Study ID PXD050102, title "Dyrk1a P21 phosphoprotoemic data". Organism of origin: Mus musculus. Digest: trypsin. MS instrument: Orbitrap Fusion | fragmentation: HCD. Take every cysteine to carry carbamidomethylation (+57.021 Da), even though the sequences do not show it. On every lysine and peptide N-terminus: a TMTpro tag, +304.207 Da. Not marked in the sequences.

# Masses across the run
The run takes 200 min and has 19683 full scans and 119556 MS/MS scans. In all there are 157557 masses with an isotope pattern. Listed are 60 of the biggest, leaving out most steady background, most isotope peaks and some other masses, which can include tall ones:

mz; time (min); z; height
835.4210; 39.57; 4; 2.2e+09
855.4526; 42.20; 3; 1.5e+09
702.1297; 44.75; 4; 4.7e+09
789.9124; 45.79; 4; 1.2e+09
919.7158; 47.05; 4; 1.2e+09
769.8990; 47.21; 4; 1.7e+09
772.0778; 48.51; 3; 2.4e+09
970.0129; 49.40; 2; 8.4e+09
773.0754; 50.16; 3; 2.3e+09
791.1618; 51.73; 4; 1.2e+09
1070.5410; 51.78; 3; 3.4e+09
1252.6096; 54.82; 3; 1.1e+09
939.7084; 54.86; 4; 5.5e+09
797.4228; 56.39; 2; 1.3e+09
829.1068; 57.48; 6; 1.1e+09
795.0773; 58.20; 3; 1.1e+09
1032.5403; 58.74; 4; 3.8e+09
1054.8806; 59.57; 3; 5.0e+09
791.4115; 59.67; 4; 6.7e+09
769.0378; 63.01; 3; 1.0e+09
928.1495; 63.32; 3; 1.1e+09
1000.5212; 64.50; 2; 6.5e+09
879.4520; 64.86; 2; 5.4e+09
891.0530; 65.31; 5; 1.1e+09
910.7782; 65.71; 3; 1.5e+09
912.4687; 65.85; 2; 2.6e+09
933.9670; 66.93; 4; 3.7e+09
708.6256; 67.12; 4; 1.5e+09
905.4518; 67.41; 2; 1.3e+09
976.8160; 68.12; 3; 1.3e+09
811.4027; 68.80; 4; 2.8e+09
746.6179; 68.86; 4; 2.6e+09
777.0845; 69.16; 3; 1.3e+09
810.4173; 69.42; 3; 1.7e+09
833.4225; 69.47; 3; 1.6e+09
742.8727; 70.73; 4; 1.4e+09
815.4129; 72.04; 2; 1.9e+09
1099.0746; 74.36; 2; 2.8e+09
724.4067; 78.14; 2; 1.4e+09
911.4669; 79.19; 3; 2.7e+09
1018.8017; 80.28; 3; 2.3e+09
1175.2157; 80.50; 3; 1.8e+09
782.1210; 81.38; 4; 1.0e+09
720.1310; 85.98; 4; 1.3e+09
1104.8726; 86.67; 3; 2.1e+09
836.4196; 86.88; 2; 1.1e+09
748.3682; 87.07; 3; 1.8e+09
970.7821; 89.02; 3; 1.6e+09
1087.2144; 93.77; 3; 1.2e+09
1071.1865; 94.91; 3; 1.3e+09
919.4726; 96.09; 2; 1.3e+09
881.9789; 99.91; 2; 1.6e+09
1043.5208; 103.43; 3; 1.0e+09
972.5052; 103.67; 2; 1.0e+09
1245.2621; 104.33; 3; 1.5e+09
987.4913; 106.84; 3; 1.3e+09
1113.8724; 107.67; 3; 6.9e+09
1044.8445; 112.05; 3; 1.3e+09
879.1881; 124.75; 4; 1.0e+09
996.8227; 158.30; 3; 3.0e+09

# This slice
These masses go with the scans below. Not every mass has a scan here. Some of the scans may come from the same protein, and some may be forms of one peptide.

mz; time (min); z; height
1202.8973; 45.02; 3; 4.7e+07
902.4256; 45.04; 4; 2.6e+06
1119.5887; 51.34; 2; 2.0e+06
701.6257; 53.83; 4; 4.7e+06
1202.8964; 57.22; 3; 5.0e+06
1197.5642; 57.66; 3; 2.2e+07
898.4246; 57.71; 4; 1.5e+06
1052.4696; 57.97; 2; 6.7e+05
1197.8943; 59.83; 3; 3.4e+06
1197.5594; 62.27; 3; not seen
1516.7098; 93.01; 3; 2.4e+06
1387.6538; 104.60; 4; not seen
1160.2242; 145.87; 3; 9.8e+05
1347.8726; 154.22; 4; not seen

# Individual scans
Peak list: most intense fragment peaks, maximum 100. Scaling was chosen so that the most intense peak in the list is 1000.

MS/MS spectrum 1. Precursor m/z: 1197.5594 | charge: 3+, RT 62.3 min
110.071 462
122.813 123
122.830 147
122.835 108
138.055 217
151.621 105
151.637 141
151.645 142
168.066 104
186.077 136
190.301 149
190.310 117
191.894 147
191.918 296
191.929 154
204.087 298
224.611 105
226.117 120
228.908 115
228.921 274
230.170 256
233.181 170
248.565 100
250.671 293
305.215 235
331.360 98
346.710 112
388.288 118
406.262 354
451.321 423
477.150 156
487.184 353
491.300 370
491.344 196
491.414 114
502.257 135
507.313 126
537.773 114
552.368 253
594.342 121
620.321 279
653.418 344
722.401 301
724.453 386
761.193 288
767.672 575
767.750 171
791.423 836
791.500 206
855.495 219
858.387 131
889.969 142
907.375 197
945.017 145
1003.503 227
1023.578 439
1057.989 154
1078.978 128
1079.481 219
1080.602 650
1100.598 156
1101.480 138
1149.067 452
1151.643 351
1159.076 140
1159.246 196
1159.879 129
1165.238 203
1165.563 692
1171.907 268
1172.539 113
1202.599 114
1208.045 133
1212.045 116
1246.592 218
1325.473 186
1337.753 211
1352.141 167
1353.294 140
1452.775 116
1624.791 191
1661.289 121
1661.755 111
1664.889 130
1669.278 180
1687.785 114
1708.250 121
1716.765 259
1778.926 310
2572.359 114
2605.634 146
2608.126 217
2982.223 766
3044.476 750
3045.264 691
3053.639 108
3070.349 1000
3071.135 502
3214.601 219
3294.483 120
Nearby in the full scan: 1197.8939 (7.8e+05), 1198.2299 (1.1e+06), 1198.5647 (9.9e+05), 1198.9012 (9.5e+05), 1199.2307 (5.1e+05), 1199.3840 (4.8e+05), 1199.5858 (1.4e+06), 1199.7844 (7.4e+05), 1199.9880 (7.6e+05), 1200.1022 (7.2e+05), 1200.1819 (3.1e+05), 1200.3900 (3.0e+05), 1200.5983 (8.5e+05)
What each peak is: 451.321 y1 +K; 552.368 y2 +T; 653.418 y3 +T; 724.453 y4 +A; 855.495 y5 +M; 1023.578 y7 +PA; 1080.602 y8 +G; 1151.643 y9 +A; 1337.753 y11 +SV; 1452.775 y12 +D; 1778.926 y15 +PQT; 889.969 y15(2+); 406.262 b1 +T; 507.313 b2 +T; 594.342 b3 +S; 722.401 b4 +Q; 1101.480 b7 +S(ph)PD; 791.423 b5-H3PO4; 1003.503 b7-H3PO4; 1202.599 b9-H3PO4; 226.117 internal AGP; 110.071 imm(H); 305.215 intact tag
Interpretation: TTSQS(ph)PDAQASCGHPQTDSVAGPAMATTK - very strong

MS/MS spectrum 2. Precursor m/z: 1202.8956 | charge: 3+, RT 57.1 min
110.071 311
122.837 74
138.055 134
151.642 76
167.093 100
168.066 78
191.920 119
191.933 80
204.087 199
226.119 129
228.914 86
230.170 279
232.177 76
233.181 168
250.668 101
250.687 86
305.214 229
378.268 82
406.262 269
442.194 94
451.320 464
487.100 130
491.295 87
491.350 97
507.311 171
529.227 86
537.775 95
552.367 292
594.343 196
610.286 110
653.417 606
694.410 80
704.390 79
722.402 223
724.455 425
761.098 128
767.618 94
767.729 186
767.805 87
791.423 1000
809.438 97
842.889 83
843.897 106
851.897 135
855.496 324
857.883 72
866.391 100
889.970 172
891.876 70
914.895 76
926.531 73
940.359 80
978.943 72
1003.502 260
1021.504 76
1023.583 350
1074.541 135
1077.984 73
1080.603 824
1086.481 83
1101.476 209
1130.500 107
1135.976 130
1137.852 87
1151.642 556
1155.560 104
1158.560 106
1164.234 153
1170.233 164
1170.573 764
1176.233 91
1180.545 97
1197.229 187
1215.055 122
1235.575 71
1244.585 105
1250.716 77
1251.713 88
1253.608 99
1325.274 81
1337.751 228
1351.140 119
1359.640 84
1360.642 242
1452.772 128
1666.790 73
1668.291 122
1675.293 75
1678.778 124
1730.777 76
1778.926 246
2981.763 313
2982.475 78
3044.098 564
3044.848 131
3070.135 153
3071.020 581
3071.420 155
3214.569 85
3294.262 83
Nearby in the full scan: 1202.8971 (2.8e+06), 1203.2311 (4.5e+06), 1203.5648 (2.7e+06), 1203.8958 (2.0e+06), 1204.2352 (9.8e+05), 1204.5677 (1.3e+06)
Relative to scan 1, this peptide measures about 16.01 Da heavier. Recurring here: scan 1's y5, y7, y8, y9, y11, y12, y15 and y15(2+).
What each peak is: 451.320 y1 +K; 552.367 y2 +T; 653.417 y3 +T; 724.455 y4 +A; 855.496 y5 +M; 926.531 y6 +A; 1023.583 y7 +P; 1080.603 y8 +G; 1151.642 y9 +A; 1250.716 y10 +V; 1337.751 y11 +S; 1452.772 y12 +D; 1778.926 y15 +PQT; 889.970 y15(2+); 1253.608 y22(2+); 1359.640 y24(2+) +PD; 406.262 b1 +T; 507.311 b2 +T; 594.343 b3 +S; 722.402 b4 +Q; 1101.476 b7 +S(ph)PD; 1351.140 y24-NH3(2+); 704.390 b4-H2O; 791.423 b5-H3PO4; 1003.502 b7-H3PO4; 1074.541 b8-H3PO4; 1730.777 b14-H3PO4; 1086.481 b18-H3PO4(2+); 1215.055 b21-H3PO4(2+); 378.268 a1; 694.410 a4; 1170.233 precursor-H3PO4(3+); 1197.229 precursor-NH3(3+); 226.119 internal PQ; 442.194 internal PQTD; 529.227 internal PQTDS; 110.071 imm(H); 305.214 intact tag; 1251.713 y10+i
Interpretation: TTSQS(ph)PDAQASCGH(ox)PQTDSVAGPAMATTK - very strong

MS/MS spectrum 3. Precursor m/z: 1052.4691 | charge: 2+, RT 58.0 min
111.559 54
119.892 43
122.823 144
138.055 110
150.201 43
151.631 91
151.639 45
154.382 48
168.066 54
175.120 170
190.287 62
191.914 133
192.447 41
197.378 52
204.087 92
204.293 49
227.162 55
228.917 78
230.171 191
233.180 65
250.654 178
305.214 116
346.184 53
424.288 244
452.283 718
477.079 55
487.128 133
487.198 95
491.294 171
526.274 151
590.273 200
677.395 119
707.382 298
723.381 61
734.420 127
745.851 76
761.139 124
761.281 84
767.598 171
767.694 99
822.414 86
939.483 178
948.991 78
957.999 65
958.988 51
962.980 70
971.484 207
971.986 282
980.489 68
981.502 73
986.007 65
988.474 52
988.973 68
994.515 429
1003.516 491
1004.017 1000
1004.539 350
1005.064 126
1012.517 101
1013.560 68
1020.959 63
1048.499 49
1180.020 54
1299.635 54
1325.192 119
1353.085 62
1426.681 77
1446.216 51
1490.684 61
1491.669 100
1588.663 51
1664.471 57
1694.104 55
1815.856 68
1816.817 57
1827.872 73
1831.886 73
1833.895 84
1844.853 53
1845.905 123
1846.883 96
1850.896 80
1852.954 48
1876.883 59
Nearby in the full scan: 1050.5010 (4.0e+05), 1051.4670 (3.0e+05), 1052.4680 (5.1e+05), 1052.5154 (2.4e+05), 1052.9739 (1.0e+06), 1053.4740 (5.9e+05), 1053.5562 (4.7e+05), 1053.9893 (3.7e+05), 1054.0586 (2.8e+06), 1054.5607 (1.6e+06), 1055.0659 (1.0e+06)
What each peak is: 175.120 y1 +R; 346.184 y3 +GN; 590.273 y5 +PM(ox); 452.283 b1 +F; 677.395 b3 +PQ; 734.420 b4 +G; 526.274 y5-CH4SO; 1588.663 y15-CH4SO; 424.288 a1; 305.214 intact tag
Interpretation: FPQGPPSQM(ox)GS(ph)PM(ox)GNR - moderate / FPQGPPS(ph)QM(ox)GSPM(ox)GNR - very weak

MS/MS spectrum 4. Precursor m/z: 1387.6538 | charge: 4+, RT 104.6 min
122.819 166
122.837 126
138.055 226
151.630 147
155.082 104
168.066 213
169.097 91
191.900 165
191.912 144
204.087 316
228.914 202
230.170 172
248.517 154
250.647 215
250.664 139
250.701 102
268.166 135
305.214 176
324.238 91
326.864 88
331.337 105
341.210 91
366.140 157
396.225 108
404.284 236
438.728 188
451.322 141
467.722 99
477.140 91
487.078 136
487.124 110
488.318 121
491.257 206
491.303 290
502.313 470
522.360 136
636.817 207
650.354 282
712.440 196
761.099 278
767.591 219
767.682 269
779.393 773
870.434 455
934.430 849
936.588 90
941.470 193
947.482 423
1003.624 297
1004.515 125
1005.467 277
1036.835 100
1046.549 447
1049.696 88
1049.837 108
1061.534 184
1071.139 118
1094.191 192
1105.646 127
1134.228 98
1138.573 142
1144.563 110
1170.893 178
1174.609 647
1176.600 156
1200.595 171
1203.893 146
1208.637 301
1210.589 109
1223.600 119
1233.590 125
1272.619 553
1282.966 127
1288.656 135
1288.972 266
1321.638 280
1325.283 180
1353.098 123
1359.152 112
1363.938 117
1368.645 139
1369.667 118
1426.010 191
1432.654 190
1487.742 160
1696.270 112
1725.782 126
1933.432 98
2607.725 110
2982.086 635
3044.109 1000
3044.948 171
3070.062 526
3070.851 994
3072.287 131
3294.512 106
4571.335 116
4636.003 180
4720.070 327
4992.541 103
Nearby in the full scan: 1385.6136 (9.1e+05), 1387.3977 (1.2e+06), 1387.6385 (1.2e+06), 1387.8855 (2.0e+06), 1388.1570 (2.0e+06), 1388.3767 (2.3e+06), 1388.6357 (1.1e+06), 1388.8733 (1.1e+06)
What each peak is: 451.322 y1 +K; 522.360 y2 +A; 404.284 b1 +V; 650.354 b3 +MD; 779.393 b4 +E; 947.482 b6 +PA; 1046.549 b7 +V; 1174.609 b8 +Q; 1487.742 b11 +PSE; 712.440 y8-H3PO4(2+); 305.214 intact tag
Interpretation: VMDEPAVQPSEPVS(ph)PSCDYDTETDEAKEDDAKESLS(ph)AK isolated at M+1 - very weak / VMDEPAVQPSEPVS(ph)PSCDYDTETDEAKEDDAKES(ph)LSAK isolated at M+1 - very weak / VMDEPAVQPSEPVSPS(ph)CDYDTETDEAKEDDAKESLS(ph)AK isolated at M+1 - very weak

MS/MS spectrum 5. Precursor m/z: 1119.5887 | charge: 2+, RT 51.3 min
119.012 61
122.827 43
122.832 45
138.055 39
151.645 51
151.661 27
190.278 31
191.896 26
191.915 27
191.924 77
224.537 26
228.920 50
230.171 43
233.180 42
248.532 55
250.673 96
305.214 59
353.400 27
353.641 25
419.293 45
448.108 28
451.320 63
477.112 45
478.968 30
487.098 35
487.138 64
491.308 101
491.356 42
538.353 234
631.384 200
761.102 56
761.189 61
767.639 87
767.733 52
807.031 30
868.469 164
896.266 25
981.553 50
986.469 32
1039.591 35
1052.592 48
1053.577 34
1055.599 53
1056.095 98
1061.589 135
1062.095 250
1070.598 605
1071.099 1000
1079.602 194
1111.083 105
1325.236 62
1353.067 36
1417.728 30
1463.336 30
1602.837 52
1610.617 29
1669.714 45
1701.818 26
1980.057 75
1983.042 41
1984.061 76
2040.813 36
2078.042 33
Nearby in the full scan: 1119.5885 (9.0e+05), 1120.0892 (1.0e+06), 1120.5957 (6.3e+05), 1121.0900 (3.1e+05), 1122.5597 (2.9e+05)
What each peak is: 451.320 y1 +K; 538.353 y2 +S; 868.469 y6; 981.553 y7 +I; 1052.592 y8 +A; 986.469 b5; 631.384 b3-H3PO4; 1602.837 b13-H3PO4; 1070.598 precursor-H3PO4(2+); 1111.083 precursor-NH3(2+); 305.214 intact tag; 1071.099 precursor-H3PO4(2+)+i
Interpretation: RS(ph)TQESLAIGGTDSK - weak / RST(ph)QESLAIGGTDSK - weak / RSTQES(ph)LAIGGTDSK - very weak

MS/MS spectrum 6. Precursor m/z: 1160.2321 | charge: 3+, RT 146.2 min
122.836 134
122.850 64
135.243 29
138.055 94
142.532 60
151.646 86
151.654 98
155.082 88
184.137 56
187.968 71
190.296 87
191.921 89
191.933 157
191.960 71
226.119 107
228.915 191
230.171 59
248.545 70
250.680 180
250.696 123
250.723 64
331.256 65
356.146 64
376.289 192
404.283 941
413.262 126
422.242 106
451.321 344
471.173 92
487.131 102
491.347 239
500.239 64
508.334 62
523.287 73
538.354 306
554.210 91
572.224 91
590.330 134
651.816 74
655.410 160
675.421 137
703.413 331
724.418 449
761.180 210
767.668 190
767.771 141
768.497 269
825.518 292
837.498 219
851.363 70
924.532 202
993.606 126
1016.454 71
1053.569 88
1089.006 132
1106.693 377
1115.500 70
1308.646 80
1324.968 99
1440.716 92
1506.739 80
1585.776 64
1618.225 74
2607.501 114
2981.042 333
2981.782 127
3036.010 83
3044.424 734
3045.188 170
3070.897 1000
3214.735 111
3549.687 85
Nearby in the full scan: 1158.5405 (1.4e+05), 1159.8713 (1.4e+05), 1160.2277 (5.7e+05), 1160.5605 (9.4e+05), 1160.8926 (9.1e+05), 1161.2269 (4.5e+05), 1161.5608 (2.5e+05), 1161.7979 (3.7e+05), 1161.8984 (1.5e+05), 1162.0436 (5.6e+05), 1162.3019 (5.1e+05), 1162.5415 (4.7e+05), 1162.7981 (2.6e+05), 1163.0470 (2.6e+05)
What each peak is: 451.321 y1 +K; 538.354 y2 +S; 724.418 y4 +GE; 837.498 y5 +L; 924.532 y6 +S; 1053.569 y7 +E; 404.283 b1 +V; 655.410 b4 +PPG; 768.497 b5 +I; 825.518 b6 +G; 993.606 b8 +PA; 1106.693 b9 +I; 376.289 a1; 226.119 internal GPA; 356.146 internal PEE; 422.242 internal PPGIG; 471.173 internal PEED; 572.224 internal PEEDT
Interpretation: VPPGIGPAIPEEDTVES(ph)AS(ph)DESLGESK - weak / VPPGIGPAIPEEDT(ph)VESAS(ph)DESLGESK - very weak / VPPGIGPAIPEEDT(ph)VES(ph)ASDESLGESK - very weak

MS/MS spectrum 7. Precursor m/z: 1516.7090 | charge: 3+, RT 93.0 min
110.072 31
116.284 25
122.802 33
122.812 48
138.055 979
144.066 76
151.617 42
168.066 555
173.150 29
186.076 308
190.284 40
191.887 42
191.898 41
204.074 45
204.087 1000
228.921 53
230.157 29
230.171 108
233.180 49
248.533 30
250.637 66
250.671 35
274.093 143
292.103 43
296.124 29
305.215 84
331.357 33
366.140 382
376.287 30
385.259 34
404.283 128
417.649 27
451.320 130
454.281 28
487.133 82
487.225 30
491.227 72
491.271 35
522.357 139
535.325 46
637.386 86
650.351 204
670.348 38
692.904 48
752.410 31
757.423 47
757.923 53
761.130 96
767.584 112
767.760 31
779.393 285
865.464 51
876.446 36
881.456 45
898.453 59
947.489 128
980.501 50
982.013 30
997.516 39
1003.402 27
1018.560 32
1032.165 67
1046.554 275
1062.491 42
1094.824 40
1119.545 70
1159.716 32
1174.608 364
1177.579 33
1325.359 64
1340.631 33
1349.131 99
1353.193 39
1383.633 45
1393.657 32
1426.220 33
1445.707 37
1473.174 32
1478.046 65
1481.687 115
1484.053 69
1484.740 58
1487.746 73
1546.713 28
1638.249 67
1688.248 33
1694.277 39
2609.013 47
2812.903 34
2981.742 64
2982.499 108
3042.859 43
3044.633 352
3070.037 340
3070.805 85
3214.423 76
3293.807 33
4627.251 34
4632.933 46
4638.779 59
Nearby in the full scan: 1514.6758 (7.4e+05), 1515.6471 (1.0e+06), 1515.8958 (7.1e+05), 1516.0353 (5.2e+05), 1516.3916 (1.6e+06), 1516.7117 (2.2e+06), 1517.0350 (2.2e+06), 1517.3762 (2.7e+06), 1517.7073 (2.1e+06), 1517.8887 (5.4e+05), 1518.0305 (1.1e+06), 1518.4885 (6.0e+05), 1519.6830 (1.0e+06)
What each peak is: 451.320 y1 +K; 522.357 y2 +A; 637.386 y3 +D; 752.410 y4 +D; 881.456 y5 +E; 692.904 y7(2+) +AK; 757.423 y8(2+) +E; 865.464 y10(2+) +TD; 980.501 y12(2+) +TE; 1119.545 y14(2+) +YD; 1349.131 y18(2+); 404.283 b1 +V; 535.325 b2 +M; 650.351 b3 +D; 779.393 b4 +E; 876.446 b5 +P; 947.489 b6 +A; 1046.554 b7 +V; 1174.608 b8 +Q; 1487.746 b11 +PSE; 1383.633 y19-H3PO4(2+); 1481.687 y21-H3PO4(2+); 1638.249 y24-H3PO4(2+); 376.287 a1; 1018.560 a7; 305.215 intact tag; 757.923 y8(2+)+i
Interpretation: VMDEPAVQPSEPVS(ph)PSCDYDTETDEAKEDDAK isolated at M+1 - strong

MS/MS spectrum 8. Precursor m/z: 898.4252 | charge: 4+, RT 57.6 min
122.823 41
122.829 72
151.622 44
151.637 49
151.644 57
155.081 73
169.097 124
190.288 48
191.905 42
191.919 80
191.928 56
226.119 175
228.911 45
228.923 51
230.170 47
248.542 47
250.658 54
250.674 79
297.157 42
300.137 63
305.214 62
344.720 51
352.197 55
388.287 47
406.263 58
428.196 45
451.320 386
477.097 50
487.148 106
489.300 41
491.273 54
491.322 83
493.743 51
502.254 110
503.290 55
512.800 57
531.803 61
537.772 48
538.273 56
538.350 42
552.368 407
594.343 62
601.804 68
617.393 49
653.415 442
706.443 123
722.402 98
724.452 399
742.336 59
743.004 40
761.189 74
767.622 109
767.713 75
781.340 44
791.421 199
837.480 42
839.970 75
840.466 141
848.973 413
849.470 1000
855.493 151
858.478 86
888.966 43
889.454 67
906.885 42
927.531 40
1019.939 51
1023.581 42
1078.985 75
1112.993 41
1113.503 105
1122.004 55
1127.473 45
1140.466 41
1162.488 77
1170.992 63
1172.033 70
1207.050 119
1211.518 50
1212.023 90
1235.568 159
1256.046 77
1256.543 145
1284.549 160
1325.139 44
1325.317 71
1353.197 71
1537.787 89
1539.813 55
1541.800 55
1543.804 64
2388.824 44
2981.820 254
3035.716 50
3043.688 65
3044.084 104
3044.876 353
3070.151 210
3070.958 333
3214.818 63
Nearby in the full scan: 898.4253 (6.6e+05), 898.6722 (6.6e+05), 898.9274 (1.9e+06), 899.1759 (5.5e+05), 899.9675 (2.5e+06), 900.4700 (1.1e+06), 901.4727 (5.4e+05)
Same neutral mass as scan 1, in a different charge state, but 5 min earlier. Recurring here: that scan's b3, b4, y1, y2, y3, y4, y5 and y7.
What each peak is: 451.320 y1 +K; 552.368 y2 +T; 653.415 y3 +T; 724.452 y4 +A; 855.493 y5 +M; 1023.581 y7 +PA; 406.263 b1 +T; 594.343 b3 +TS; 722.402 b4 +Q; 906.885 b14(2+); 1127.473 b18(2+); 1170.992 b19(2+) +S; 1256.046 b21(2+) +VA; 1284.549 b22(2+) +G; 706.443 y4-H2O; 837.480 y5-H2O; 503.290 y7-H2O(2+); 531.803 y8-H2O(2+); 489.300 b2-H2O; 791.421 b5-H3PO4; 1122.004 b19-H3PO4(2+); 1162.488 b19-NH3(2+); 1211.518 b20-H2O(2+); 1212.023 b20-NH3(2+); 1207.050 b21-H3PO4(2+); 1235.568 b22-H3PO4(2+); 226.119 internal AGP; 297.157 internal AGPA; 300.137 internal PAM; 305.214 intact tag; 1256.543 b21(2+)+i
Interpretation: TTSQS(ph)PDAQASCGHPQTDSVAGPAMATTK - very strong

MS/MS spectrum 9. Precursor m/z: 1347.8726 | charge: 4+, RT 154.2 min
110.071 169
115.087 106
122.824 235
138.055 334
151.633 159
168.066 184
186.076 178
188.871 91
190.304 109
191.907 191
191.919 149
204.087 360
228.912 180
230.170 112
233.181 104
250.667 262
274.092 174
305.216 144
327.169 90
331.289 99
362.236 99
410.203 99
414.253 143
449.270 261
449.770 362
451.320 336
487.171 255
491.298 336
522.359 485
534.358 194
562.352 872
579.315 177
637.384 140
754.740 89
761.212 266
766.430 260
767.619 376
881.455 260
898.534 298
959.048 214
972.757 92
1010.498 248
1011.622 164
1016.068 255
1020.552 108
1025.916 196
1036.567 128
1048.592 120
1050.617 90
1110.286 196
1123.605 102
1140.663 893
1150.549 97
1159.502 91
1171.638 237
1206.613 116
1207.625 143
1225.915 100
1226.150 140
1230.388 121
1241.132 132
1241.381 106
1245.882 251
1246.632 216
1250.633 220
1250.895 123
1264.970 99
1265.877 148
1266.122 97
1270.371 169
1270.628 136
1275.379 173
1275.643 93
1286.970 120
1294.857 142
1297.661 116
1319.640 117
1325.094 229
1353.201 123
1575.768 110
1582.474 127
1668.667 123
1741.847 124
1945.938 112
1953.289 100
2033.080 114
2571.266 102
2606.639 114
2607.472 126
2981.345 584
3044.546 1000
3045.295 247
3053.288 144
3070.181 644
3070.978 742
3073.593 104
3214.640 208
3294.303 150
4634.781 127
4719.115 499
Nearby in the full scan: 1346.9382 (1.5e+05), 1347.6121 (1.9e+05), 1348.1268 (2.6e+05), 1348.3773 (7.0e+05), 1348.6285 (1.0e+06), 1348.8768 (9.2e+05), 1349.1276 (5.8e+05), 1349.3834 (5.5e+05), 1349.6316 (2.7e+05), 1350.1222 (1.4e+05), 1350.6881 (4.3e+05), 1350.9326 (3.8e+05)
What each peak is: no ion series assigned
Interpretation: no peptide assigned

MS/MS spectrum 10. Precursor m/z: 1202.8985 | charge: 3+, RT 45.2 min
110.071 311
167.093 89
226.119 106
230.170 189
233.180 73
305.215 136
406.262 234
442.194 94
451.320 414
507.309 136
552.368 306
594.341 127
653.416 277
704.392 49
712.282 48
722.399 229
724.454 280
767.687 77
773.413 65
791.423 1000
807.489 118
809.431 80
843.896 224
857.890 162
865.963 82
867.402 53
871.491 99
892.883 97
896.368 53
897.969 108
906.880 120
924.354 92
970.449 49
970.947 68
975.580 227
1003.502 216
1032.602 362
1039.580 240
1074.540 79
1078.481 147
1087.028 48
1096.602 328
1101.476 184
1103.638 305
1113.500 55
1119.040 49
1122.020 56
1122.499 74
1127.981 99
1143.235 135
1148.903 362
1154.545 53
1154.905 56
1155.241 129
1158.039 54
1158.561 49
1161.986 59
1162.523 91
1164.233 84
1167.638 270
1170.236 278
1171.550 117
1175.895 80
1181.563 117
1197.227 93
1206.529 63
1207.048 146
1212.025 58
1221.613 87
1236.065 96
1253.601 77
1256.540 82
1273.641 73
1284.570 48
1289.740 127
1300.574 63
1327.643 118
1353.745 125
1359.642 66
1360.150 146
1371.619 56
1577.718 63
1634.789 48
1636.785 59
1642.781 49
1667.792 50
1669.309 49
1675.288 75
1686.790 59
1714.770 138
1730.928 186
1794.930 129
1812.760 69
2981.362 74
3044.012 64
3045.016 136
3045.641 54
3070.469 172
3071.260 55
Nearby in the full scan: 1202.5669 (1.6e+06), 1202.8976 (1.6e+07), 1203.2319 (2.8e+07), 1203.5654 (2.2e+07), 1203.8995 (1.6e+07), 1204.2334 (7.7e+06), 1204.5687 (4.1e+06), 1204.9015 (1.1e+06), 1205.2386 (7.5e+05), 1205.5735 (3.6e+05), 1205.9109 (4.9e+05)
Same precursor as scan 2, but 12 min earlier. A modification may sit on another residue here, which would move the fragments between the two sites. The peaks in common include that scan's b4, b7, y1, y2, y3, y4, y22(2+) and y24(2+).
What each peak is: 451.320 y1 +K; 552.368 y2 +T; 653.416 y3 +T; 724.454 y4 +A; 871.491 y5 +M(ox); 1039.580 y7 +PA; 1096.602 y8 +G; 1167.638 y9 +A; 1353.745 y11 +SV; 1794.930 y15; 897.969 y15(2+); 1253.601 y22(2+); 1359.642 y24(2+) +PD; 406.262 b1 +T; 507.309 b2 +T; 594.341 b3 +S; 722.399 b4 +Q; 1101.476 b7 +S(ph)PD; 1300.574 b9 +AQ; 1371.619 b10 +A; 1812.760 b14; 906.880 b14(2+); 1284.570 b22(2+); 807.489 y5-CH4SO; 975.580 y7-CH4SO; 1032.602 y8-CH4SO; 1103.638 y9-CH4SO; 1289.740 y11-CH4SO; 1730.928 y15-CH4SO; 865.963 y15-CH4SO(2+); 1221.613 y22-CH4SO(2+); 1327.643 y24-CH4SO(2+); 704.392 b4-H2O; 791.423 b5-H3PO4; 1003.502 b7-H3PO4; 1074.540 b8-H3PO4; 1273.641 b10-H3PO4; 1577.718 b13-H3PO4; 1714.770 b14-H3PO4; 857.890 b14-H3PO4(2+); 970.449 b16-H3PO4(2+); 1078.481 b18-H3PO4(2+); 1161.986 b19-H2O(2+); 1171.550 b20-H3PO4(2+); 1212.025 b20-NH3(2+); 1207.048 b21-H3PO4(2+); 1170.236 precursor-H3PO4(3+); 1181.563 precursor-CH4SO(3+); 1197.227 precursor-NH3(3+); 226.119 internal PQ; 442.194 internal PQTD; 110.071 imm(H); 305.215 intact tag; 970.947 b16-H3PO4(2+)+i; 1360.150 y24(2+)+i
Interpretation: TTSQS(ph)PDAQASCGHPQTDSVAGPAM(ox)ATTK - very strong

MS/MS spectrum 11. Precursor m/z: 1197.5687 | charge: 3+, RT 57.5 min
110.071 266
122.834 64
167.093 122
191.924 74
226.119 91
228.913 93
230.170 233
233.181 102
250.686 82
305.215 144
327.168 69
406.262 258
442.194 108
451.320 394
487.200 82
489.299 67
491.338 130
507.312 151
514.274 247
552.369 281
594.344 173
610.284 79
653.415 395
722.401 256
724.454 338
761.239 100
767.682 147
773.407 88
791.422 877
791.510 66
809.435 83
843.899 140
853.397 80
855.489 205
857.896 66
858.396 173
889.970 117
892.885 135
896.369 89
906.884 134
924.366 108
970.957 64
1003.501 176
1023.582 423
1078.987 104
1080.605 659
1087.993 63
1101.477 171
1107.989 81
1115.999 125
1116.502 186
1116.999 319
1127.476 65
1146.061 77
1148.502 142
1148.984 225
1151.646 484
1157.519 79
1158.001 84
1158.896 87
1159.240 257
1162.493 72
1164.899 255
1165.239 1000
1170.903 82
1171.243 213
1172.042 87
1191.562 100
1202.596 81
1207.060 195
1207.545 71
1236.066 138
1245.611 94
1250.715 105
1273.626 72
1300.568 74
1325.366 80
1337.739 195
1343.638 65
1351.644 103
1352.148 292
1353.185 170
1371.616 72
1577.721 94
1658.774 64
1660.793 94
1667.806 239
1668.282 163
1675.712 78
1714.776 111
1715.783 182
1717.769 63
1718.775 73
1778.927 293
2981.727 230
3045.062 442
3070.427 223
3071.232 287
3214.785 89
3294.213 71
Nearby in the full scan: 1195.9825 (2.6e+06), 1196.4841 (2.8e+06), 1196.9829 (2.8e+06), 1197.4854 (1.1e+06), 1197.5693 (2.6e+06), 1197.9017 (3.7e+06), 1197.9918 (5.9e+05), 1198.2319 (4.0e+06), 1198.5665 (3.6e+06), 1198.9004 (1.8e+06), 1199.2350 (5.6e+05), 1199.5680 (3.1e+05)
Same neutral mass as scan 8, in a different charge state and at about the same time. Recurring here: that scan's b14(2+), b18(2+), y1, y2, y3, y4, y5 and y7.
What each peak is: 451.320 y1 +K; 552.369 y2 +T; 653.415 y3 +T; 724.454 y4 +A; 855.489 y5 +M; 1023.582 y7 +PA; 1080.605 y8 +G; 1151.646 y9 +A; 1250.715 y10 +V; 1337.739 y11 +S; 1778.927 y15; 889.970 y15(2+); 1146.061 y20(2+); 1245.611 y22(2+) +AQ; 1351.644 y24(2+) +PD; 406.262 b1 +T; 507.312 b2 +T; 594.344 b3 +S; 722.401 b4 +Q; 1101.477 b7 +S(ph)PD; 1300.568 b9 +AQ; 1371.616 b10 +A; 1675.712 b13 +SCG; 906.884 b14(2+) +H; 1127.476 b18(2+); 489.299 b2-H2O; 791.422 b5-H3PO4; 1003.501 b7-H3PO4; 1202.596 b9-H3PO4; 1273.626 b10-H3PO4; 1577.721 b13-H3PO4; 1714.776 b14-H3PO4; 857.896 b14-H3PO4(2+); 1207.060 b21-H3PO4(2+); 1164.899 precursor-H3PO4(3+); 1191.562 precursor-H2O(3+); 226.119 internal PQ; 327.168 internal PQT; 442.194 internal PQTD; 110.071 imm(H); 305.215 intact tag; 1165.239 precursor-H3PO4(3+)+i; 1352.148 y24(2+)+i; 1715.783 b14-H3PO4+i
Interpretation: TTSQS(ph)PDAQASCGHPQTDSVAGPAMATTK - very strong

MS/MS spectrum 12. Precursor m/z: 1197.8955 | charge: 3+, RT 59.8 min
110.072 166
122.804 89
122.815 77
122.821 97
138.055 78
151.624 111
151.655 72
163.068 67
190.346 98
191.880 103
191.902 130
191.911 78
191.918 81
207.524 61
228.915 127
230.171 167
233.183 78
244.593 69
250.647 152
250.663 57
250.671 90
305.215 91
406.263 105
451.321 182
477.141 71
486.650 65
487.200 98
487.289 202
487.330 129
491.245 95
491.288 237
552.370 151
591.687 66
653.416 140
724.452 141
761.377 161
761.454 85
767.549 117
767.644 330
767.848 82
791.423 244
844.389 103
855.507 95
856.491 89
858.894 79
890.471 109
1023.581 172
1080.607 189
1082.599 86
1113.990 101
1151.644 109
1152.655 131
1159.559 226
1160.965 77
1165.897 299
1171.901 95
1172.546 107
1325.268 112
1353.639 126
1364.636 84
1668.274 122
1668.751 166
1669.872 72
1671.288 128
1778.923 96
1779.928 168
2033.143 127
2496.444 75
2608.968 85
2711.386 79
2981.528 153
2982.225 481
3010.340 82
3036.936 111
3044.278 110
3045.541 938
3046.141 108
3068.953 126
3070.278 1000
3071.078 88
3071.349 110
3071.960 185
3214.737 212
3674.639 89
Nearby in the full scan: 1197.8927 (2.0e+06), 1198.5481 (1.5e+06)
What each peak is: 451.321 y1 +K; 552.370 y2 +T; 653.416 y3 +T; 724.452 y4 +A; 1023.581 y7 +PAM; 1080.607 y8 +G; 1151.644 y9 +A; 1778.923 y15; 406.263 b1 +T; 791.423 b5-H3PO4; 110.072 imm(H); 305.215 intact tag; 1152.655 y9+i; 1779.928 y15+i
Interpretation: TTSQS(ph)PDAQASCGHPQTDSVAGPAMATTK isolated at M+1 - moderate / TTS(ph)QSPDAQASCGHPQTDSVAGPAMATTK isolated at M+1 - very weak / TT(ph)SQSPDAQASCGHPQTDSVAGPAMATTK isolated at M+1 - very weak

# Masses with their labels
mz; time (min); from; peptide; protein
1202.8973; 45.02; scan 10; TTSQS(ph)PDAQASCGHPQTDSVAGPAM(ox)ATTK; Dgkh
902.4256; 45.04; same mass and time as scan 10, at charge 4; TTSQS(ph)PDAQASCGHPQTDSVAGPAM(ox)ATTK; Dgkh
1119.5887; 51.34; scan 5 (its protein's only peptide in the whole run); RS(ph)TQESLAIGGTDSK (site uncertain); Lrrc41 (rests on one peptide)
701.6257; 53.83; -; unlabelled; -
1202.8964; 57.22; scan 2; TTSQS(ph)PDAQASCGH(ox)PQTDSVAGPAMATTK; Dgkh
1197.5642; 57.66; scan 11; TTSQS(ph)PDAQASCGHPQTDSVAGPAMATTK; Dgkh
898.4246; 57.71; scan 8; TTSQS(ph)PDAQASCGHPQTDSVAGPAMATTK; Dgkh
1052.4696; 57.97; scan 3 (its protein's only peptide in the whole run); FPQGPPSQM(ox)GS(ph)PM(ox)GNR (site uncertain); Pspc1 (rests on one peptide)
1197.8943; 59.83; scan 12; TTSQS(ph)PDAQASCGHPQTDSVAGPAMATTK isolated at M+1 (site uncertain); Dgkh
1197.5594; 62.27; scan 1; TTSQS(ph)PDAQASCGHPQTDSVAGPAMATTK; Dgkh
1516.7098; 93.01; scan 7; VMDEPAVQPSEPVS(ph)PSCDYDTETDEAKEDDAK isolated at M+1; Dgkh
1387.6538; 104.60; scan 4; VMDEPAVQPSEPVS(ph)PSCDYDTETDEAKEDDAKESLS(ph)AK isolated at M+1 (only a guess); Dgkh, if the peptide is right
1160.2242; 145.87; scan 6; VPPGIGPAIPEEDTVES(ph)AS(ph)DESLGESK (site uncertain); Dgkh
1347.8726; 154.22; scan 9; unlabelled; -

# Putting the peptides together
- Scans 1, 2, 6, 7, 8, 10, 11 and 12: 3 peptides of Diacylglycerol kinase eta (Dgkh, D3YXJ0). These scans cover residues 567-593, 635-666 and 673-701 of its 1211 residues. Scan 4 may belong here too.